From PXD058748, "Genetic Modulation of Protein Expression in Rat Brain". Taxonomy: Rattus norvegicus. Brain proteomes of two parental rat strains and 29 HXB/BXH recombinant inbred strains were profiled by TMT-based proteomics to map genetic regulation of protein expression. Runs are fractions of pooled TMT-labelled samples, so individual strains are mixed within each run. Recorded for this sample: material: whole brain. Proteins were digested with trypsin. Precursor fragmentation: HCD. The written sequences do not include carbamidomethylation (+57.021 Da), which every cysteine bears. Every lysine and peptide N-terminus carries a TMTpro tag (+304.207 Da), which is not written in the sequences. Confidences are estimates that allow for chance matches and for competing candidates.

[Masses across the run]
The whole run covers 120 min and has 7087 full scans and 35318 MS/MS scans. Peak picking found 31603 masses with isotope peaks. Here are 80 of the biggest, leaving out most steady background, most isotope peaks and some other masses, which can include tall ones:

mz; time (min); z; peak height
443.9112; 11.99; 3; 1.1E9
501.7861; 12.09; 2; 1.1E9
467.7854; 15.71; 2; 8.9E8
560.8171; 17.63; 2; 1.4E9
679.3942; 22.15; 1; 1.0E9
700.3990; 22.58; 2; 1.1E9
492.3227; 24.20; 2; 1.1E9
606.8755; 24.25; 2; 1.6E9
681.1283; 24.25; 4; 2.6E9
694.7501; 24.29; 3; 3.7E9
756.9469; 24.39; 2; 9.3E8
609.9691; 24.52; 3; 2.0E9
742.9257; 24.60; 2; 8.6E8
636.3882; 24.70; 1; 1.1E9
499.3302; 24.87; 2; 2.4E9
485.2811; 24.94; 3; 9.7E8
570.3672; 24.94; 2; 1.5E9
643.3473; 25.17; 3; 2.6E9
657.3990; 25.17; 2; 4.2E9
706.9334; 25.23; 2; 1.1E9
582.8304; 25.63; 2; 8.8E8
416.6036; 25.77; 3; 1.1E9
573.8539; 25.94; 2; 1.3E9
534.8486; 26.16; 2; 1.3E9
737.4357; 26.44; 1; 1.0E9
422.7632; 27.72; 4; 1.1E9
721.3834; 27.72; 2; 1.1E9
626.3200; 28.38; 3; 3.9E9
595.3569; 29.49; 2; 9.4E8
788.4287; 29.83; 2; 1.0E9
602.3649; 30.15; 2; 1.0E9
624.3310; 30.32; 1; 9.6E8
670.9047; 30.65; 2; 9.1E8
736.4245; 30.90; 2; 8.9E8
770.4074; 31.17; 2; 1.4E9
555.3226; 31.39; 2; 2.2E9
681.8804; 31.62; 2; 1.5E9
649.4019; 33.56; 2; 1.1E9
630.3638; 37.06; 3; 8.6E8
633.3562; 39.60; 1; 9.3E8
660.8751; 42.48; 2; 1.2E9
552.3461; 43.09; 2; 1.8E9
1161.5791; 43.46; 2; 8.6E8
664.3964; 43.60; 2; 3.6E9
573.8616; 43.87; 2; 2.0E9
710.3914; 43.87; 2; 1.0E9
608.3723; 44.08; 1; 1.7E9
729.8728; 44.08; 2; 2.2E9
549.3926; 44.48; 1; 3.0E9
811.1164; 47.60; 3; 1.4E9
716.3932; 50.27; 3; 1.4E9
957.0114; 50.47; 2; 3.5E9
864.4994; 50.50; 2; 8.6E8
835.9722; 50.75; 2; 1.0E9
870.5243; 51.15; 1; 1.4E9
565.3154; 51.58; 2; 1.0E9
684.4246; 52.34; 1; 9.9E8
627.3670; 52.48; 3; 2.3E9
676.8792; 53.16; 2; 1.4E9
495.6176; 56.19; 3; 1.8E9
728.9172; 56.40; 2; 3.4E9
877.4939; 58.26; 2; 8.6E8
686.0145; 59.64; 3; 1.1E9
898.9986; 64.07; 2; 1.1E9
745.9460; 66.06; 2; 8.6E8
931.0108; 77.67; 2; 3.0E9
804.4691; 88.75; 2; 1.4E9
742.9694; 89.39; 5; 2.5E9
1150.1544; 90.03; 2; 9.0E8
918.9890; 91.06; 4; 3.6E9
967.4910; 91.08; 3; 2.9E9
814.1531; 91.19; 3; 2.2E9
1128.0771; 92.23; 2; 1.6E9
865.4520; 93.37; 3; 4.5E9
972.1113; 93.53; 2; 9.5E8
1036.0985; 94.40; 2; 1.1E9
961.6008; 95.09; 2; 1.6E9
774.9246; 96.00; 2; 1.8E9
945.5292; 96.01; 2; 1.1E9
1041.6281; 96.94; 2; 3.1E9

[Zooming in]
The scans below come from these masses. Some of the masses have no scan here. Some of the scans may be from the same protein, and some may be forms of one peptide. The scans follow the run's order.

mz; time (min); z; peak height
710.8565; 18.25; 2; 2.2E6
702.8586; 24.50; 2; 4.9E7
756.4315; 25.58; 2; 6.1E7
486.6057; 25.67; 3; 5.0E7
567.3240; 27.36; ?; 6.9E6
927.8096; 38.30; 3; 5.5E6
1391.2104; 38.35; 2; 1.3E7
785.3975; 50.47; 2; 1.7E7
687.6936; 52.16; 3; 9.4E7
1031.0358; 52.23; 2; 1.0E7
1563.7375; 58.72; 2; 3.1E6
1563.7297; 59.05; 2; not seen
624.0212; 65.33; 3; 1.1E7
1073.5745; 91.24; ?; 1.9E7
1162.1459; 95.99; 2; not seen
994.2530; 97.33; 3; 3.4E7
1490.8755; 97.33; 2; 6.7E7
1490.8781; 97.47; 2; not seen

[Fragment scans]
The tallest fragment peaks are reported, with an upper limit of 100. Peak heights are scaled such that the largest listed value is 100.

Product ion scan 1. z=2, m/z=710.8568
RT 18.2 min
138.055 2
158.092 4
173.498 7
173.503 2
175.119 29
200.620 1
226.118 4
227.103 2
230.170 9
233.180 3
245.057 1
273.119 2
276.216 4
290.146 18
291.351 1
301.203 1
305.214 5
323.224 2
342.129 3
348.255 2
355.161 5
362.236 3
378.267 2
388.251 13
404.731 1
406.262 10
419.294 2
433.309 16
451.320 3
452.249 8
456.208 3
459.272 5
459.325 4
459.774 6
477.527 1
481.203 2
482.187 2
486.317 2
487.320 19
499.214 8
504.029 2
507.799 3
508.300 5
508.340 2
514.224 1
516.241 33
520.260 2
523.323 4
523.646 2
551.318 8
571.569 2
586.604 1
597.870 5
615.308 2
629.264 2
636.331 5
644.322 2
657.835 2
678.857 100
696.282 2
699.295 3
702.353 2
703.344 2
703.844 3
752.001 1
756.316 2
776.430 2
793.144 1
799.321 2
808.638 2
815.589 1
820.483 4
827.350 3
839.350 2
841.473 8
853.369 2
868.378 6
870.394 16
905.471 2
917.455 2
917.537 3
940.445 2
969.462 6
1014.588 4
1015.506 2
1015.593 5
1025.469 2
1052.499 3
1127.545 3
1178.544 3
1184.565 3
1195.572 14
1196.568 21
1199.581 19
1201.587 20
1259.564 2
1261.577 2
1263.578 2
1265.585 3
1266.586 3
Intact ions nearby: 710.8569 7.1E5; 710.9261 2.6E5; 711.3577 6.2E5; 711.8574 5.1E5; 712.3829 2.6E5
Peak annotations: 175.119 -> y1; 290.146 -> y2; 516.241 -> y4; 870.394 -> y7; 969.462 -> y8; 452.249 -> b1; 551.318 -> b2; 776.430 -> b4; 905.471 -> b5; 158.092 -> y1-NH3; 273.119 -> y2-NH3; 499.214 -> y4-NH3; 756.316 -> y6-NH3; 853.369 -> y7-NH3; 487.320 -> b2-CH4SO; 841.473 -> b5-CH4SO; 523.323 -> a2; 678.857 -> precursor-CH4SO++; 342.129 -> PED internal; 355.161 -> PQE internal; 696.282 -> PQEPED internal; 305.214 -> tag ion
Peptide call: M[Oxidation]VPQEPEDR
Certainty: almost certain

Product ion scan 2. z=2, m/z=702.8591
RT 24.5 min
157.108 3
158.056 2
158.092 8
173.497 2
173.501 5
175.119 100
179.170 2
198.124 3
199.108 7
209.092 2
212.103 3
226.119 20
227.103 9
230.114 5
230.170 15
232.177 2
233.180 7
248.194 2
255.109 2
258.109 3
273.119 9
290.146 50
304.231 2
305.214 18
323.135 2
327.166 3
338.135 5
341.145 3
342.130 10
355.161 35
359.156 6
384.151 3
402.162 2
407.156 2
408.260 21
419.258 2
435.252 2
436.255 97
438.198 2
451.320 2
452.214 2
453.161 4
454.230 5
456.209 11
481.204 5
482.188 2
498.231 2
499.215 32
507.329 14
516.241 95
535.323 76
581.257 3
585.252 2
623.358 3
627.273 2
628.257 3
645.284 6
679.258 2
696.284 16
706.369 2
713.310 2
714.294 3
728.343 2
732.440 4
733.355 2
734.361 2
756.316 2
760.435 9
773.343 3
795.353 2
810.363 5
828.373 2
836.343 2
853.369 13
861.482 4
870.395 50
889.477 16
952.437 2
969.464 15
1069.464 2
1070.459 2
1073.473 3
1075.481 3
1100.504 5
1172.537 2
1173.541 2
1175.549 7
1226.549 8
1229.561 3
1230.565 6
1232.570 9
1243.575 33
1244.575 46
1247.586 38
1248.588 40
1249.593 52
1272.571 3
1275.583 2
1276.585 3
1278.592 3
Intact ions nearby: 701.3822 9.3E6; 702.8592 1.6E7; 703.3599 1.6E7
Compared with scan 1, this peptide measures about 16.00 Da lighter. The peaks in common include scan 1's y1, y2, y4, y7 and y8. Moved by the same mass: that scan's b1 to 436.255, b2 to 535.323, b4 to 760.435, b5 to 889.477.
Peak annotations: 175.119 -> y1; 290.146 -> y2; 516.241 -> y4; 645.284 -> y5; 773.343 -> y6; 870.395 -> y7; 969.464 -> y8; 436.255 -> b1; 535.323 -> b2; 760.435 -> b4; 889.477 -> b5; 157.108 -> y1-H2O; 158.092 -> y1-NH3; 273.119 -> y2-NH3; 402.162 -> y3-NH3; 498.231 -> y4-H2O; 499.215 -> y4-NH3; 627.273 -> y5-H2O; 628.257 -> y5-NH3; 756.316 -> y6-NH3; 853.369 -> y7-NH3; 952.437 -> y8-NH3; 408.260 -> a1; 507.329 -> a2; 732.440 -> a4; 861.482 -> a5; 198.124 -> PQ-CO internal; 199.108 -> EP-CO internal; 209.092 -> EP-H2O internal; 226.119 -> PQ internal; 227.103 -> EP internal; 230.114 -> QE-CO internal; 258.109 -> QE internal; 342.130 -> PED internal; 355.161 -> PQE internal; 452.214 -> PQEP internal; 454.230 -> VPQE internal; 581.257 -> PQEPE internal; 696.284 -> PQEPED internal; 305.214 -> tag ion
Peptide call: MVPQEPEDR
Certainty: almost certain

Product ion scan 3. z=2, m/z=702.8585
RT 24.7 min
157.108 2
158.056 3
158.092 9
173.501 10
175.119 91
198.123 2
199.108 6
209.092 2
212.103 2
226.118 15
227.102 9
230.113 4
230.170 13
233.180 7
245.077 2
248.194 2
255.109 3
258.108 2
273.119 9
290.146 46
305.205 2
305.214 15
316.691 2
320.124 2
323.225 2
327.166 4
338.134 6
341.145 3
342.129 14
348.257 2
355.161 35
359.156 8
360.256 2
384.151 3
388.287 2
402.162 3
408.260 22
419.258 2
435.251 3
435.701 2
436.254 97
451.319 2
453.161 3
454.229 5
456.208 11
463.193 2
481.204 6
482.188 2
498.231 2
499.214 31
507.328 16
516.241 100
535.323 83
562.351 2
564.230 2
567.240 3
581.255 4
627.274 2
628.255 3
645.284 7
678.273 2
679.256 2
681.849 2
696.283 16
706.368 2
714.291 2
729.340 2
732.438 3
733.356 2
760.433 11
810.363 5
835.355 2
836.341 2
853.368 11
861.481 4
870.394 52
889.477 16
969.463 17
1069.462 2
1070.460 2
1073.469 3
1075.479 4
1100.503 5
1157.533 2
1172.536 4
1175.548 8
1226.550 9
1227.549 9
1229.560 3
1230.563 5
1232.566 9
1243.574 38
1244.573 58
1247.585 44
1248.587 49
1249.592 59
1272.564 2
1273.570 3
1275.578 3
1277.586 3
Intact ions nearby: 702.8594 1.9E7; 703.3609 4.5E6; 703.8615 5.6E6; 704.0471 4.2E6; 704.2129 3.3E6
Same precursor as scan 2 and at about the same time. Recurring here: that scan's b4, b5, y1, y2, y4, y5, y7 and y8.
Peak annotations: 175.119 -> y1; 290.146 -> y2; 516.241 -> y4; 645.284 -> y5; 870.394 -> y7; 435.701 -> y7++; 969.463 -> y8; 436.254 -> b1; 535.323 -> b2; 760.433 -> b4; 889.477 -> b5; 157.108 -> y1-H2O; 158.092 -> y1-NH3; 273.119 -> y2-NH3; 402.162 -> y3-NH3; 498.231 -> y4-H2O; 499.214 -> y4-NH3; 627.274 -> y5-H2O; 628.255 -> y5-NH3; 853.368 -> y7-NH3; 408.260 -> a1; 507.328 -> a2; 732.438 -> a4; 861.481 -> a5; 198.123 -> PQ-CO internal; 199.108 -> EP-CO internal; 209.092 -> EP-H2O internal; 226.118 -> PQ internal; 227.102 -> EP internal; 230.113 -> QE-CO internal; 245.077 -> ED internal; 258.108 -> QE internal; 342.129 -> PED internal; 355.161 -> PQE internal; 454.229 -> VPQE internal; 581.255 -> PQEPE internal; 696.283 -> PQEPED internal; 305.214 -> tag ion
Peptide call: MVPQEPEDR
Certainty: almost certain

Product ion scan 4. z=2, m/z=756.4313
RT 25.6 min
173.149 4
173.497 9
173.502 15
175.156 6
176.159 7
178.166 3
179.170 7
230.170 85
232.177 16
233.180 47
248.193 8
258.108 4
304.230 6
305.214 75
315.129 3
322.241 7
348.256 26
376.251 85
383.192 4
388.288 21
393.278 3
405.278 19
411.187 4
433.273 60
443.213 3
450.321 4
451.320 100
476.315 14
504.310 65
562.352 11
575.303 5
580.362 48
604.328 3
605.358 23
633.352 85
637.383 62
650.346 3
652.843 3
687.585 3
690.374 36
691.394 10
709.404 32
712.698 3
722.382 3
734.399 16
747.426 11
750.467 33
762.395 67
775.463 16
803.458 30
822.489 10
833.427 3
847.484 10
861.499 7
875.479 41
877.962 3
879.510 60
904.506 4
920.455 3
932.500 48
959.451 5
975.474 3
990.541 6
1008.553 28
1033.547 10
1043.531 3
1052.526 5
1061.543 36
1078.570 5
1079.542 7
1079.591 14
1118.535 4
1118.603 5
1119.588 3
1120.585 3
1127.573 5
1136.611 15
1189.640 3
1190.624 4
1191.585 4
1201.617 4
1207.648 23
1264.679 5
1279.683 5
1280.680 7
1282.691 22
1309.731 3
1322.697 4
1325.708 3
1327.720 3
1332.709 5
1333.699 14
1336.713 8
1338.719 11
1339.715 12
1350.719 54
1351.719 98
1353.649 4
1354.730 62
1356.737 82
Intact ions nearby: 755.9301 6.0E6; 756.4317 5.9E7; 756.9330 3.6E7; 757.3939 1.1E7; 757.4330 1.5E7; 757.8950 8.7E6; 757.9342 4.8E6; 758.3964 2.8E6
Peak annotations: 451.320 -> y1; 580.362 -> y2; 637.383 -> y3; 750.467 -> y4; 879.510 -> y5; 1008.553 -> y6; 1079.591 -> y7; 433.273 -> b1; 504.310 -> b2; 633.352 -> b3; 762.395 -> b4; 875.479 -> b5; 932.500 -> b6; 1061.543 -> b7; 562.352 -> y2-H2O; 861.499 -> y5-H2O; 990.541 -> y6-H2O; 1043.531 -> b7-H2O; 405.278 -> a1; 476.315 -> a2; 605.358 -> a3; 734.399 -> a4; 847.484 -> a5; 904.506 -> a6; 1033.547 -> a7; 747.426 -> precursor-H2O++; 443.213 -> AEEI internal; 305.214 -> tag ion
Peptide call: QAEEIGEK
Certainty: almost certain

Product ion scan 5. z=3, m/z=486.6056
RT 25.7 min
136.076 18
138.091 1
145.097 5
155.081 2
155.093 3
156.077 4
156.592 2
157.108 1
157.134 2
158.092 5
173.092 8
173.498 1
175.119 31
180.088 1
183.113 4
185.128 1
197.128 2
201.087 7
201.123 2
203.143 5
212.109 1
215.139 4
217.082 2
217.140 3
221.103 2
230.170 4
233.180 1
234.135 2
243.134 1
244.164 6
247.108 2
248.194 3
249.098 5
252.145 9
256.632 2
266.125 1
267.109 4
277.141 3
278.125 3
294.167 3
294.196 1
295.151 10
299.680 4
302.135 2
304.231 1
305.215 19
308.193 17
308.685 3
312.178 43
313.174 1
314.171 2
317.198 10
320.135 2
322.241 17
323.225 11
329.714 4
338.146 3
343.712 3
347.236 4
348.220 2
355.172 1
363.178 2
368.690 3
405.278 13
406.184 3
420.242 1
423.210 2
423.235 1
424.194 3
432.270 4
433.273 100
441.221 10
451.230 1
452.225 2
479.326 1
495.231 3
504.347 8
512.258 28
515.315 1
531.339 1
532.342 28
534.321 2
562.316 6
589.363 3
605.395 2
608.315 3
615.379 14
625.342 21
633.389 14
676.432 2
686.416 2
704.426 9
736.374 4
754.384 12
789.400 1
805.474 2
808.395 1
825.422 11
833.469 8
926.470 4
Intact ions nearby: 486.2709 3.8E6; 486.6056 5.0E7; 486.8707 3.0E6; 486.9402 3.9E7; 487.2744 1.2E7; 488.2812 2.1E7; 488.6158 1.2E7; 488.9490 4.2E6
Peak annotations: 175.119 -> y1; 312.178 -> y2; 156.592 -> y2++; 441.221 -> y3; 512.258 -> y4; 256.632 -> y4++; 625.342 -> y5; 313.174 -> y5++; 754.384 -> y6; 825.422 -> y7; 926.470 -> y8; 433.273 -> b1; 532.342 -> b2; 633.389 -> b3; 704.426 -> b4; 833.469 -> b5; 157.108 -> y1-H2O; 158.092 -> y1-NH3; 294.167 -> y2-H2O; 295.151 -> y2-NH3; 423.210 -> y3-H2O; 424.194 -> y3-NH3; 212.109 -> y3-H2O++; 495.231 -> y4-NH3; 608.315 -> y5-NH3; 736.374 -> y6-H2O; 368.690 -> y6-H2O++; 808.395 -> y7-NH3; 515.315 -> b2-NH3; 615.379 -> b3-H2O; 686.416 -> b4-H2O; 405.278 -> a1; 504.347 -> a2; 605.395 -> a3; 676.432 -> a4; 805.474 -> a5; 145.097 -> TA-CO internal; 155.081 -> TA-H2O internal; 157.134 -> LA-CO internal; 173.092 -> TA internal; 183.113 -> VT-H2O internal; 185.128 -> LA internal; 201.087 -> AE internal; 201.123 -> VT internal; 215.139 -> EL-CO internal; 243.134 -> EL internal; 249.098 -> EH-H2O internal; 267.109 -> EH internal; 302.135 -> TAE internal; 314.171 -> AEL internal; 320.135 -> AEH-H2O internal; 338.146 -> AEH internal; 451.230 -> LAEH internal; 305.215 -> tag ion
Peptide call: QVTAELAEHR
Certainty: almost certain

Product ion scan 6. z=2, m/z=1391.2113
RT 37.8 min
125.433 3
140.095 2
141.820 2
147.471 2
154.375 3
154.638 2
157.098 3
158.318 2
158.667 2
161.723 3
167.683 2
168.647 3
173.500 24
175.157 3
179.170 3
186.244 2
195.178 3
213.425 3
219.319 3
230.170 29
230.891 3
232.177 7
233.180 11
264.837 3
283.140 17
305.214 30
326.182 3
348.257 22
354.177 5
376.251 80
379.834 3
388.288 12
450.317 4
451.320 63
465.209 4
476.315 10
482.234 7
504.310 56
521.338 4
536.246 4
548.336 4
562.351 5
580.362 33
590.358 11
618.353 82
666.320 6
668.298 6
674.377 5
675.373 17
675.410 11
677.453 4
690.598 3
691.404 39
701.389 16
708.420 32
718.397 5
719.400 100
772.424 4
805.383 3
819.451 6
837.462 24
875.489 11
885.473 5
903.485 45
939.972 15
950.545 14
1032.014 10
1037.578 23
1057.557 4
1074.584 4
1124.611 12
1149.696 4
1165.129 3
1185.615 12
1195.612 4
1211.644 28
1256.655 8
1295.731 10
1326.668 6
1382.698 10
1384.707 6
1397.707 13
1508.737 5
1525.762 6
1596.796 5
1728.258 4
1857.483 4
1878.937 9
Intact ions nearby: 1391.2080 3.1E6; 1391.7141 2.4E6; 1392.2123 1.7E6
Peak annotations: 451.320 -> y1; 580.362 -> y2; 708.420 -> y3; 837.462 -> y4; 950.545 -> y5; 1037.578 -> y6; 1124.611 -> y7; 1211.644 -> y8; 1326.668 -> y9; 1397.707 -> y10; 1525.762 -> y11; 1596.796 -> y12; 1878.937 -> y15; 939.972 -> y15++; 1032.014 -> y17++; 376.251 -> b1; 504.310 -> b2; 618.353 -> b3; 719.400 -> b4; 903.485 -> b6; 1057.557 -> b8; 1185.615 -> b9; 1256.655 -> b10; 1384.707 -> b11; 562.351 -> y2-H2O; 819.451 -> y4-H2O; 1508.737 -> y11-NH3; 701.389 -> b4-H2O; 885.473 -> b6-H2O; 348.257 -> a1; 476.315 -> a2; 590.358 -> a3; 691.404 -> a4; 875.489 -> a6; 1382.698 -> precursor-NH3++; 283.140 -> PGQ internal; 354.177 -> PGQA internal; 482.234 -> PGQAQ internal; 305.214 -> tag ion
Peptide call: AQNTPSPGQAQADSSSLEQEK
Certainty: almost certain

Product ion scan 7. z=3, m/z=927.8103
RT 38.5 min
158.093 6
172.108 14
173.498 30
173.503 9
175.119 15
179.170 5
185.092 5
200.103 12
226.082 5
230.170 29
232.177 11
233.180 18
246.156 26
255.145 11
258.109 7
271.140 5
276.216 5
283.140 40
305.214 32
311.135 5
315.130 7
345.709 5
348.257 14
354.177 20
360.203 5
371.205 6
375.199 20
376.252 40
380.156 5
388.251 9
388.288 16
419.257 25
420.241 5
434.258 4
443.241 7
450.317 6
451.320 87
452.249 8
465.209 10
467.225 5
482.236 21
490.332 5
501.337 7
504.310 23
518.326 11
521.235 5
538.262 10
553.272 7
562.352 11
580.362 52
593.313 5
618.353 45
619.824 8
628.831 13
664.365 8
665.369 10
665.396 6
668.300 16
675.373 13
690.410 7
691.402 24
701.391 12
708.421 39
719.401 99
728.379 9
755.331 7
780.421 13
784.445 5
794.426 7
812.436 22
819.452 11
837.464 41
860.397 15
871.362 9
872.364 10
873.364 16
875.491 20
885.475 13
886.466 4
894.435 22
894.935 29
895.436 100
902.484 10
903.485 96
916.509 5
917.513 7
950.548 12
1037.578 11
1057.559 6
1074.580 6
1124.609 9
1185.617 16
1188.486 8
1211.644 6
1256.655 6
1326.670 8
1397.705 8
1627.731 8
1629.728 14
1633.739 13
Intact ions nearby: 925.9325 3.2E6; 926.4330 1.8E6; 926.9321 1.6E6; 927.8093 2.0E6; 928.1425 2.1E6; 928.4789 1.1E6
Same neutral mass as scan 6, in a different charge state. The peaks in common include that scan's y3, y4, y5, y6, y7, y8, y9 and y10.
Peak annotations: 451.320 -> y1; 580.362 -> y2; 708.421 -> y3; 837.464 -> y4; 950.548 -> y5; 1037.578 -> y6; 1124.609 -> y7; 1211.644 -> y8; 1326.670 -> y9; 1397.705 -> y10; 376.252 -> b1; 504.310 -> b2; 618.353 -> b3; 719.401 -> b4; 903.485 -> b6; 1057.559 -> b8; 1185.617 -> b9; 1256.655 -> b10; 562.352 -> y2-H2O; 690.410 -> y3-H2O; 345.709 -> y3-H2O++; 819.452 -> y4-H2O; 701.391 -> b4-H2O; 885.475 -> b6-H2O; 886.466 -> b6-NH3; 348.257 -> a1; 691.402 -> a4; 875.491 -> a6; 172.108 -> QA-CO internal; 185.092 -> PS internal; 200.103 -> QA internal; 258.109 -> EQ internal; 271.140 -> AQA internal; 283.140 -> PGQ internal; 315.130 -> QAD internal; 354.177 -> PGQA internal; 467.225 -> PSPGQ internal; 482.236 -> PGQAQ internal; 538.262 -> PSPGQA internal; 553.272 -> PGQAQA internal; 305.214 -> tag ion
Peptide call: AQNTPSPGQAQADSSSLEQEK
Certainty: almost certain

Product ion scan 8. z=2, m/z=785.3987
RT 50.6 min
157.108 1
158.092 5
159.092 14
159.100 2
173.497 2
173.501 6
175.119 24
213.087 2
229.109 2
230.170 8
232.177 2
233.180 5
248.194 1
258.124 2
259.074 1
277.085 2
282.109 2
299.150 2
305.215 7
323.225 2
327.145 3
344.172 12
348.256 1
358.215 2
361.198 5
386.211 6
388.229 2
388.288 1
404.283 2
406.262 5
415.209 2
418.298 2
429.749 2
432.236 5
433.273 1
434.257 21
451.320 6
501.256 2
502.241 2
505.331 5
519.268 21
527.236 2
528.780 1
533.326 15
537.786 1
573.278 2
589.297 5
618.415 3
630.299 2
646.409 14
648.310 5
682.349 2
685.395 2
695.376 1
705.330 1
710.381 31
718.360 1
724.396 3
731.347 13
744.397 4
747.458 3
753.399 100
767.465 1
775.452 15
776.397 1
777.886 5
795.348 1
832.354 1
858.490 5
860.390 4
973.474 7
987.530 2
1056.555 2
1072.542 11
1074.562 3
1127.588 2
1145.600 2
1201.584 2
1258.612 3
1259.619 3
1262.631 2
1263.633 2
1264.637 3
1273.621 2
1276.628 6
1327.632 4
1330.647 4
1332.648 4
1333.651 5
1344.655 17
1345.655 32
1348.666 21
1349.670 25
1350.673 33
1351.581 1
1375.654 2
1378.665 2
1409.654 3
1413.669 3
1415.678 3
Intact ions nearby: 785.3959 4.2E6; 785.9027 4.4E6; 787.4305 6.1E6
Peak annotations: 175.119 -> y1; 361.198 -> y2; 432.236 -> y3; 519.268 -> y4; 648.310 -> y5; 795.348 -> y6; 434.257 -> b1; 533.326 -> b2; 646.409 -> b3; 775.452 -> b4; 157.108 -> y1-H2O; 158.092 -> y1-NH3; 344.172 -> y2-NH3; 415.209 -> y3-NH3; 501.256 -> y4-H2O; 502.241 -> y4-NH3; 630.299 -> y5-H2O; 731.347 -> y6-CH4SO; 860.390 -> y7-CH4SO; 973.474 -> y8-CH4SO; 1072.542 -> y9-CH4SO; 858.490 -> b5-CH4SO; 987.530 -> b6-CH4SO; 1074.562 -> b7-CH4SO; 1145.600 -> b8-CH4SO; 406.262 -> a1; 505.331 -> a2; 618.415 -> a3; 747.458 -> a4; 753.399 -> precursor-CH4SO++; 776.397 -> precursor-H2O++; 159.092 -> Imm-W; 305.215 -> tag ion
Peptide call: EVLEM[Oxidation]ESAWR
Certainty: almost certain

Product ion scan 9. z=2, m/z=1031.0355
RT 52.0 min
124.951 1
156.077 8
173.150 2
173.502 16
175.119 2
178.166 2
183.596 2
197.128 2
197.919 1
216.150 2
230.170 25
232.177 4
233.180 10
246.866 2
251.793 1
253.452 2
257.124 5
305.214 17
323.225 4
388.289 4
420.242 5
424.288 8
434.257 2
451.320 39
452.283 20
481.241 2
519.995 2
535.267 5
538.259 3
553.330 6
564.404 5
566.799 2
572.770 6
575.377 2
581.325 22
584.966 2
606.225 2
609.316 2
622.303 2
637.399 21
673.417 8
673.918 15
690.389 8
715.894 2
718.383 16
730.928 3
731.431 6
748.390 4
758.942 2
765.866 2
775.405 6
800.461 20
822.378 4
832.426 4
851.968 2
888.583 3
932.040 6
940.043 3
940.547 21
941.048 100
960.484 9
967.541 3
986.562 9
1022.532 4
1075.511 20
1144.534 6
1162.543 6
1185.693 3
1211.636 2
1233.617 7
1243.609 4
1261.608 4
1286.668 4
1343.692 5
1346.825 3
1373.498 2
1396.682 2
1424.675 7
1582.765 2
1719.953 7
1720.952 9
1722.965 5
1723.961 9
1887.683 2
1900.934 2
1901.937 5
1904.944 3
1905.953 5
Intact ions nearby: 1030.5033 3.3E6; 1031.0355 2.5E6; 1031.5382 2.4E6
Peak annotations: 451.320 -> y1; 637.399 -> y2; 800.461 -> y3; 986.562 -> y5; 1286.668 -> y8; 1343.692 -> y9; 452.283 -> b1; 581.325 -> b2; 718.383 -> b3; 775.405 -> b4; 832.426 -> b5; 960.484 -> b6; 1075.511 -> b7; 538.259 -> b7++; 1162.543 -> b8; 1261.608 -> b9; 1424.675 -> b10; 1211.636 -> y7-H2O; 1144.534 -> b8-H2O; 572.770 -> b8-H2O++; 1243.609 -> b9-H2O; 622.303 -> b9-H2O++; 424.288 -> a1; 553.330 -> a2; 690.389 -> a3; 1233.617 -> a9; 1396.682 -> a10; 1022.532 -> precursor-NH3++; 305.214 -> tag ion
Peptide call: FEHGGQDSVYWK
Certainty: almost certain

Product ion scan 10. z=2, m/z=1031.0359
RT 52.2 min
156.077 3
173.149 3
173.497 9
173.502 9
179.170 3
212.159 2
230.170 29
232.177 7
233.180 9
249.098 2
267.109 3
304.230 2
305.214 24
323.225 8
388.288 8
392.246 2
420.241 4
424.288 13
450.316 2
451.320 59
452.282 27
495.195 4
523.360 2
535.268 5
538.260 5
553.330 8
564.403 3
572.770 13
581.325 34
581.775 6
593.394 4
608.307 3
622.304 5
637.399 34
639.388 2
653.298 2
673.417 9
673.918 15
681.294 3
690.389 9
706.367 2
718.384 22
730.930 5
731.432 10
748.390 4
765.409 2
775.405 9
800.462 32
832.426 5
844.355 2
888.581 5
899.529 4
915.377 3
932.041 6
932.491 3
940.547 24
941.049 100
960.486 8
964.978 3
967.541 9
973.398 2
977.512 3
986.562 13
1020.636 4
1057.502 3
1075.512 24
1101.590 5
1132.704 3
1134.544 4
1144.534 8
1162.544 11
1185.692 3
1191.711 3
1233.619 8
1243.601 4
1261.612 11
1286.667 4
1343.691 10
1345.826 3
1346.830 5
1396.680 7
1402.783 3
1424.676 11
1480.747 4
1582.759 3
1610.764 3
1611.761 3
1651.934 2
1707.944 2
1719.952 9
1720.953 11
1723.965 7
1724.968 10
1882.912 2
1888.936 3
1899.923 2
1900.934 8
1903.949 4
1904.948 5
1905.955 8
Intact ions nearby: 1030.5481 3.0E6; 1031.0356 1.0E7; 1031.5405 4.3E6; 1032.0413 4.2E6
The same precursor as scan 9 and at about the same time. Shared peaks include scan 9's b9, b10, y1, y2, y3, y5, y8 and y9.
Peak annotations: 451.320 -> y1; 637.399 -> y2; 800.462 -> y3; 899.529 -> y4; 986.562 -> y5; 1101.590 -> y6; 1286.667 -> y8; 1343.691 -> y9; 1480.747 -> y10; 452.282 -> b1; 581.325 -> b2; 718.384 -> b3; 775.405 -> b4; 832.426 -> b5; 960.486 -> b6; 1075.512 -> b7; 538.260 -> b7++; 1162.544 -> b8; 581.775 -> b8++; 1261.612 -> b9; 1424.676 -> b10; 1610.764 -> b11; 1057.502 -> b7-H2O; 1144.534 -> b8-H2O; 572.770 -> b8-H2O++; 1243.601 -> b9-H2O; 622.304 -> b9-H2O++; 424.288 -> a1; 553.330 -> a2; 690.389 -> a3; 932.491 -> a6; 1134.544 -> a8; 1233.619 -> a9; 1396.680 -> a10; 1582.759 -> a11; 249.098 -> EH-H2O internal; 267.109 -> EH internal; 305.214 -> tag ion; 1611.761 -> b11 isotope
Peptide call: FEHGGQDSVYWK
Certainty: almost certain

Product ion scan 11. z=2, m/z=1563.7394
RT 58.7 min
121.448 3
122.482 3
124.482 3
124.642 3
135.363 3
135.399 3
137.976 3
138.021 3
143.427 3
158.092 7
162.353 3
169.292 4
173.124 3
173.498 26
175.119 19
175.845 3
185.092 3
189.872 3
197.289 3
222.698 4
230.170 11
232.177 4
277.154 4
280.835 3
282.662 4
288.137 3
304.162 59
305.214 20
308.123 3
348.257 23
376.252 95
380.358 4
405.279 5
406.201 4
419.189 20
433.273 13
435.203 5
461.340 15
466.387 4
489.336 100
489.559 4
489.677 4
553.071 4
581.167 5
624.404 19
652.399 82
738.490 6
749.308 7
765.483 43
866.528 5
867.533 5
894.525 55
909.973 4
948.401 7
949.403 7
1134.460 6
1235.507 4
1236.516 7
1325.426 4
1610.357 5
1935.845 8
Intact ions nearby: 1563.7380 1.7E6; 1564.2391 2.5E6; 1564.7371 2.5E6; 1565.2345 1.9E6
Peak annotations: 175.119 -> y1; 304.162 -> y2; 419.189 -> y3; 749.308 -> y6; 948.401 -> y8; 1134.460 -> y10; 1235.507 -> y11; 376.252 -> b1; 489.336 -> b2; 652.399 -> b3; 765.483 -> b4; 894.525 -> b5; 158.092 -> y1-NH3; 348.257 -> a1; 461.340 -> a2; 624.404 -> a3; 866.528 -> a5; 185.092 -> PS internal; 277.154 -> LY internal; 305.214 -> tag ion; 867.533 -> a5 isotope; 949.403 -> y8 isotope
Peptide call: ALYLEPSDGVSPTQETGEAQSQDDER
Certainty: highly likely

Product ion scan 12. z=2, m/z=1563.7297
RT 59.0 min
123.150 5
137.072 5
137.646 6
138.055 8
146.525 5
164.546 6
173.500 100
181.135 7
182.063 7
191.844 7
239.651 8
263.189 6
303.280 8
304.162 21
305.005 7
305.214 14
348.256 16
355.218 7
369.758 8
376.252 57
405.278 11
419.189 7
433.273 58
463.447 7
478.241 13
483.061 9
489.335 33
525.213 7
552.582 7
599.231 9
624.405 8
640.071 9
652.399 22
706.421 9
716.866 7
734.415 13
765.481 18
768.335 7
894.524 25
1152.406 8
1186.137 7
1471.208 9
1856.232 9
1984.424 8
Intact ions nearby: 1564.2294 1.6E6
Same precursor as scan 11 and at about the same time. Shared peaks include that scan's b1, b2, b3, b4, b5, y2 and y3.
Peak annotations: 304.162 -> y2; 419.189 -> y3; 376.252 -> b1; 489.335 -> b2; 652.399 -> b3; 765.481 -> b4; 894.524 -> b5; 348.256 -> a1; 624.405 -> a3; 305.214 -> tag ion
Peptide call: ALYLEPSDGVSPTQETGEAQSQDDER
Certainty: highly likely

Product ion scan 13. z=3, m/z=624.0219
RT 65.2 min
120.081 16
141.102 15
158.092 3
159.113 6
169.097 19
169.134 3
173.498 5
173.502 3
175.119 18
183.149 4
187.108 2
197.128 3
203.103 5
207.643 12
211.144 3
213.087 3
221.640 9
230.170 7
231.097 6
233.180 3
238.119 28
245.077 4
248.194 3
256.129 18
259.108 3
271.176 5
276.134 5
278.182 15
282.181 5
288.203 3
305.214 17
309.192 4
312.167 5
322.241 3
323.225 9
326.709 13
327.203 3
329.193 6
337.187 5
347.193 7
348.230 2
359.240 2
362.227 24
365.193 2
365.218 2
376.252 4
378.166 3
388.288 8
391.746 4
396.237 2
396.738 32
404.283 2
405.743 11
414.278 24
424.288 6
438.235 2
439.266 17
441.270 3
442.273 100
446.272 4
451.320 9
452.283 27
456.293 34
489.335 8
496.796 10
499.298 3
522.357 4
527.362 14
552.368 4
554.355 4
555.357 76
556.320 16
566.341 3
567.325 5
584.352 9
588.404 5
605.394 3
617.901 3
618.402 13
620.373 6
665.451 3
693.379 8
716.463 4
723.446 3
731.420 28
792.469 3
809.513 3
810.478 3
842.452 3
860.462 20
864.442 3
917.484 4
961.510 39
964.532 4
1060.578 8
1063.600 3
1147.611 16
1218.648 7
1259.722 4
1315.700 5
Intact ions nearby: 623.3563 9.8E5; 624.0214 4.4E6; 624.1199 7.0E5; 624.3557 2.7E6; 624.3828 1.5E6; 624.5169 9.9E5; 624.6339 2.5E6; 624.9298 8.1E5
Peak annotations: 175.119 -> y1; 288.203 -> y2; 359.240 -> y3; 456.293 -> y4; 584.352 -> y5; 731.420 -> y6; 860.462 -> y7; 961.510 -> y8; 1060.578 -> y9; 1147.611 -> y10; 1218.648 -> y11; 1315.700 -> y12; 442.273 -> b1; 221.640 -> b1++; 555.357 -> b2; 278.182 -> b2++; 326.709 -> b3++; 723.446 -> b4; 362.227 -> b4++; 810.478 -> b5; 405.743 -> b5++; 158.092 -> y1-NH3; 271.176 -> y2-NH3; 439.266 -> y4-NH3; 567.325 -> y5-NH3; 842.452 -> y7-H2O; 792.469 -> b5-H2O; 396.738 -> b5-H2O++; 446.272 -> b6-H2O++; 496.796 -> b7-H2O++; 414.278 -> a1; 527.362 -> a2; 141.102 -> PA-CO internal; 159.113 -> SV-CO internal; 169.097 -> PA internal; 183.149 -> LP-CO internal; 187.108 -> SV internal; 203.103 -> TE-CO internal; 211.144 -> LP internal; 213.087 -> TE-H2O internal; 231.097 -> TE internal; 238.119 -> PAS-H2O internal; 256.129 -> PAS internal; 276.134 -> FQ internal; 282.181 -> LPA internal; 378.166 -> TEF internal; 120.081 -> Imm-F; 305.214 -> tag ion
Peptide call: HLPASVTEFQPALR
Certainty: almost certain

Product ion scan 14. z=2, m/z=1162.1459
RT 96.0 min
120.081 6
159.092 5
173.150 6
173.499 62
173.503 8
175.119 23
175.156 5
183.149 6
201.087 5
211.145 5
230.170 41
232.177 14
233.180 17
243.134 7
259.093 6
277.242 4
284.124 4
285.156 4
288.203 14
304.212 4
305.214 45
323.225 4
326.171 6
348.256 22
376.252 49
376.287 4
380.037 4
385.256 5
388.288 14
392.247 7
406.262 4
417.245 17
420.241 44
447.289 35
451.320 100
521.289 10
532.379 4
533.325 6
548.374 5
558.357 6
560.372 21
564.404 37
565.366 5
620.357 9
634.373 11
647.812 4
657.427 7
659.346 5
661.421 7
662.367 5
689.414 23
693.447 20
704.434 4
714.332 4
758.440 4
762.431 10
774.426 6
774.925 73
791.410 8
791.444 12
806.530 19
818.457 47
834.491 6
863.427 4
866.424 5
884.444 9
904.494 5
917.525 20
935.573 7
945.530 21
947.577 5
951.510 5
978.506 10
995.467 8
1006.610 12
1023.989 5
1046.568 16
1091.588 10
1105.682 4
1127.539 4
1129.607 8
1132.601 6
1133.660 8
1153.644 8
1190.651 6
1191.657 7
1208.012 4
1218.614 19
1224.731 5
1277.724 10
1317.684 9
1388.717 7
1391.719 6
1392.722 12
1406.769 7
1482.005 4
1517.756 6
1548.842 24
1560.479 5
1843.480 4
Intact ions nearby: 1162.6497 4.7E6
Peak annotations: 451.320 -> y1; 564.404 -> y2; 693.447 -> y3; 806.530 -> y4; 935.573 -> y5; 1006.610 -> y6; 1105.682 -> y7; 1277.724 -> y9; 1406.769 -> y10; 376.252 -> b1; 447.289 -> b2; 560.372 -> b3; 689.414 -> b4; 818.457 -> b5; 917.525 -> b6; 1046.568 -> b7; 1218.614 -> b9; 1317.684 -> b10; 1388.717 -> b11; 1517.756 -> b12; 348.256 -> a1; 532.379 -> a3; 661.421 -> a4; 1153.644 -> precursor-NH3++; 305.214 -> tag ion
Peptide call: AALEEVEGDVAELELK
Certainty: almost certain

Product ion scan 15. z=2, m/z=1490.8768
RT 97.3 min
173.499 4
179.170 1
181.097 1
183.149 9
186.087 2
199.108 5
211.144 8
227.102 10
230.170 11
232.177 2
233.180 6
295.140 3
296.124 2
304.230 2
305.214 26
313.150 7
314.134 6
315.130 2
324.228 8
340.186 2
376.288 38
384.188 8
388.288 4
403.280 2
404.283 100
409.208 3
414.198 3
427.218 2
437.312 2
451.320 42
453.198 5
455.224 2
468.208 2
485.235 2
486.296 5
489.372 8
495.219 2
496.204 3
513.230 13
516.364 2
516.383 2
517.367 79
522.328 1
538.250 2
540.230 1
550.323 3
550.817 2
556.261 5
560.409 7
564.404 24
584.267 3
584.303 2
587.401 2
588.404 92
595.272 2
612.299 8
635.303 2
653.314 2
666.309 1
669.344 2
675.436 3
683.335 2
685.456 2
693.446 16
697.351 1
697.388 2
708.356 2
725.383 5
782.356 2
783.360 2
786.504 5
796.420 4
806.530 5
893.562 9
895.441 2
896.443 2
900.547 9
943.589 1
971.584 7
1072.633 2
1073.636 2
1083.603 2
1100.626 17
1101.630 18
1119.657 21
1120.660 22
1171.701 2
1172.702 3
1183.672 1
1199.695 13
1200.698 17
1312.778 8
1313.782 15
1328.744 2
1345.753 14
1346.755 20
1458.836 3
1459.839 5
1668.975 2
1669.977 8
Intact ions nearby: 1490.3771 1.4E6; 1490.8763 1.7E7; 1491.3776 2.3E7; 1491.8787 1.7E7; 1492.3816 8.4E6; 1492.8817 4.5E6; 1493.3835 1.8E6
Peak annotations: 451.320 -> y1; 564.404 -> y2; 693.446 -> y3; 806.530 -> y4; 893.562 -> y5; 1119.657 -> y7; 1345.753 -> y9; 1458.836 -> y10; 1668.975 -> y12; 404.283 -> b1; 517.367 -> b2; 588.404 -> b3; 685.456 -> b4; 786.504 -> b5; 900.547 -> b6; 971.584 -> b7; 1100.626 -> b8; 1199.695 -> b9; 1312.778 -> b10; 675.436 -> y3-H2O; 1083.603 -> b8-NH3; 376.288 -> a1; 489.372 -> a2; 560.409 -> a3; 943.589 -> a7; 1072.633 -> a8; 1171.701 -> a9; 181.097 -> PT-H2O internal; 183.149 -> LP-CO internal; 186.087 -> NA internal; 199.108 -> PT internal; 211.144 -> LP internal; 227.102 -> PE internal; 295.140 -> PTN-H2O internal; 296.124 -> PES-H2O internal; 313.150 -> PTN internal; 314.134 -> PES internal; 315.130 -> NAE internal; 324.228 -> LPI internal; 340.186 -> LPE internal; 384.188 -> APTN internal; 414.198 -> NAEV internal; 427.218 -> PESL internal; 437.312 -> LPIL internal; 453.198 -> PEPE internal; 513.230 -> PTNAE internal; 540.230 -> PEPES internal; 550.323 -> PILPE internal; 556.261 -> PESLE internal; 612.299 -> PTNAEV internal; 653.314 -> PEPESL internal; 669.344 -> PESLEL internal; 305.214 -> tag ion; 1101.630 -> b8 isotope; 1120.660 -> y7 isotope; 1172.702 -> a9 isotope; 1200.698 -> b9 isotope; 1346.755 -> y9 isotope; 1459.839 -> y10 isotope
Peptide call: VIAPTNAEVLPILPEPESLELK
Certainty: almost certain

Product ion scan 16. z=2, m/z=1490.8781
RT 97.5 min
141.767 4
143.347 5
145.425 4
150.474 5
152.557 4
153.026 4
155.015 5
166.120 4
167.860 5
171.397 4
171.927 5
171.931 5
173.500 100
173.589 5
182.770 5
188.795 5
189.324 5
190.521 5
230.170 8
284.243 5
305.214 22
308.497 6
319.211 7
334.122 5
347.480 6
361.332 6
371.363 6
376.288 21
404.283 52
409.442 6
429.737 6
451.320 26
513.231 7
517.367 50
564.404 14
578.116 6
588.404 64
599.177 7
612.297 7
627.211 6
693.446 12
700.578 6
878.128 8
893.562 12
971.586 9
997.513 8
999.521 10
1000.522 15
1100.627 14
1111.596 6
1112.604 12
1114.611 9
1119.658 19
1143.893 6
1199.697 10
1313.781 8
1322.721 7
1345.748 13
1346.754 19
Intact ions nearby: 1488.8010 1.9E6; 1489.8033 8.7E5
The same precursor as scan 15 and at about the same time. The peaks in common include scan 15's b8, b9, y1, y2, y3, y5, y7 and y9.
Peak annotations: 451.320 -> y1; 564.404 -> y2; 693.446 -> y3; 893.562 -> y5; 1119.658 -> y7; 1345.748 -> y9; 404.283 -> b1; 517.367 -> b2; 588.404 -> b3; 971.586 -> b7; 1100.627 -> b8; 1199.697 -> b9; 376.288 -> a1; 513.231 -> PTNAE internal; 612.297 -> PTNAEV internal; 305.214 -> tag ion; 1346.754 -> y9 isotope
Peptide call: VIAPTNAEVLPILPEPESLELK
Certainty: almost certain

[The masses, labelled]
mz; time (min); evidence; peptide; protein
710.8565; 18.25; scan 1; M[Oxidation]VPQEPEDR; Camk4
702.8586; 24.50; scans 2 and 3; MVPQEPEDR; Camk4
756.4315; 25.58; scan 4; QAEEIGEK; Plec
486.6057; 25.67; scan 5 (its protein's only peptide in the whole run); QVTAELAEHR; Psd2 (rests on one peptide)
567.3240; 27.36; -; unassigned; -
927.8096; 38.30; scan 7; AQNTPSPGQAQADSSSLEQEK; Sbf1
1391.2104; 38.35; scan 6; AQNTPSPGQAQADSSSLEQEK; Sbf1
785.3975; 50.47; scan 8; EVLEM[Oxidation]ESAWR; Plec
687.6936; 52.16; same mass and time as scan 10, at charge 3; FEHGGQDSVYWK; Fbxo2
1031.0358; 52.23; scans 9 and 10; FEHGGQDSVYWK; Fbxo2
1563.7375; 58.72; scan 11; ALYLEPSDGVSPTQETGEAQSQDDER; Sbf1
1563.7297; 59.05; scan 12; ALYLEPSDGVSPTQETGEAQSQDDER; Sbf1
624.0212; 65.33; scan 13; HLPASVTEFQPALR; Cog1
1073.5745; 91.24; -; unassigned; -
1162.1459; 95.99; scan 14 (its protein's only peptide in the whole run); AALEEVEGDVAELELK; Acap2 (rests on one peptide)
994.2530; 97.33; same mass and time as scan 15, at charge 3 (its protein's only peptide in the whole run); VIAPTNAEVLPILPEPESLELK; Madd (rests on one peptide)
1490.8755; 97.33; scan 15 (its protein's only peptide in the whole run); VIAPTNAEVLPILPEPESLELK; Madd (rests on one peptide)
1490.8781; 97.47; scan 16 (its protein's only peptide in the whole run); VIAPTNAEVLPILPEPESLELK; Madd (rests on one peptide)

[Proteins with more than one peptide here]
- Scans 4 and 8: 2 peptides of Plectin (Plec, P30427). These scans cover residues 2549-2556 and 3815-3824 of its 4687 residues.
- Scans 6, 7, 11 and 12: 2 peptides of SET binding factor 1 (Sbf1, M0RAP5). These scans cover residues 696-721 and 1223-1243 of its 1893 residues.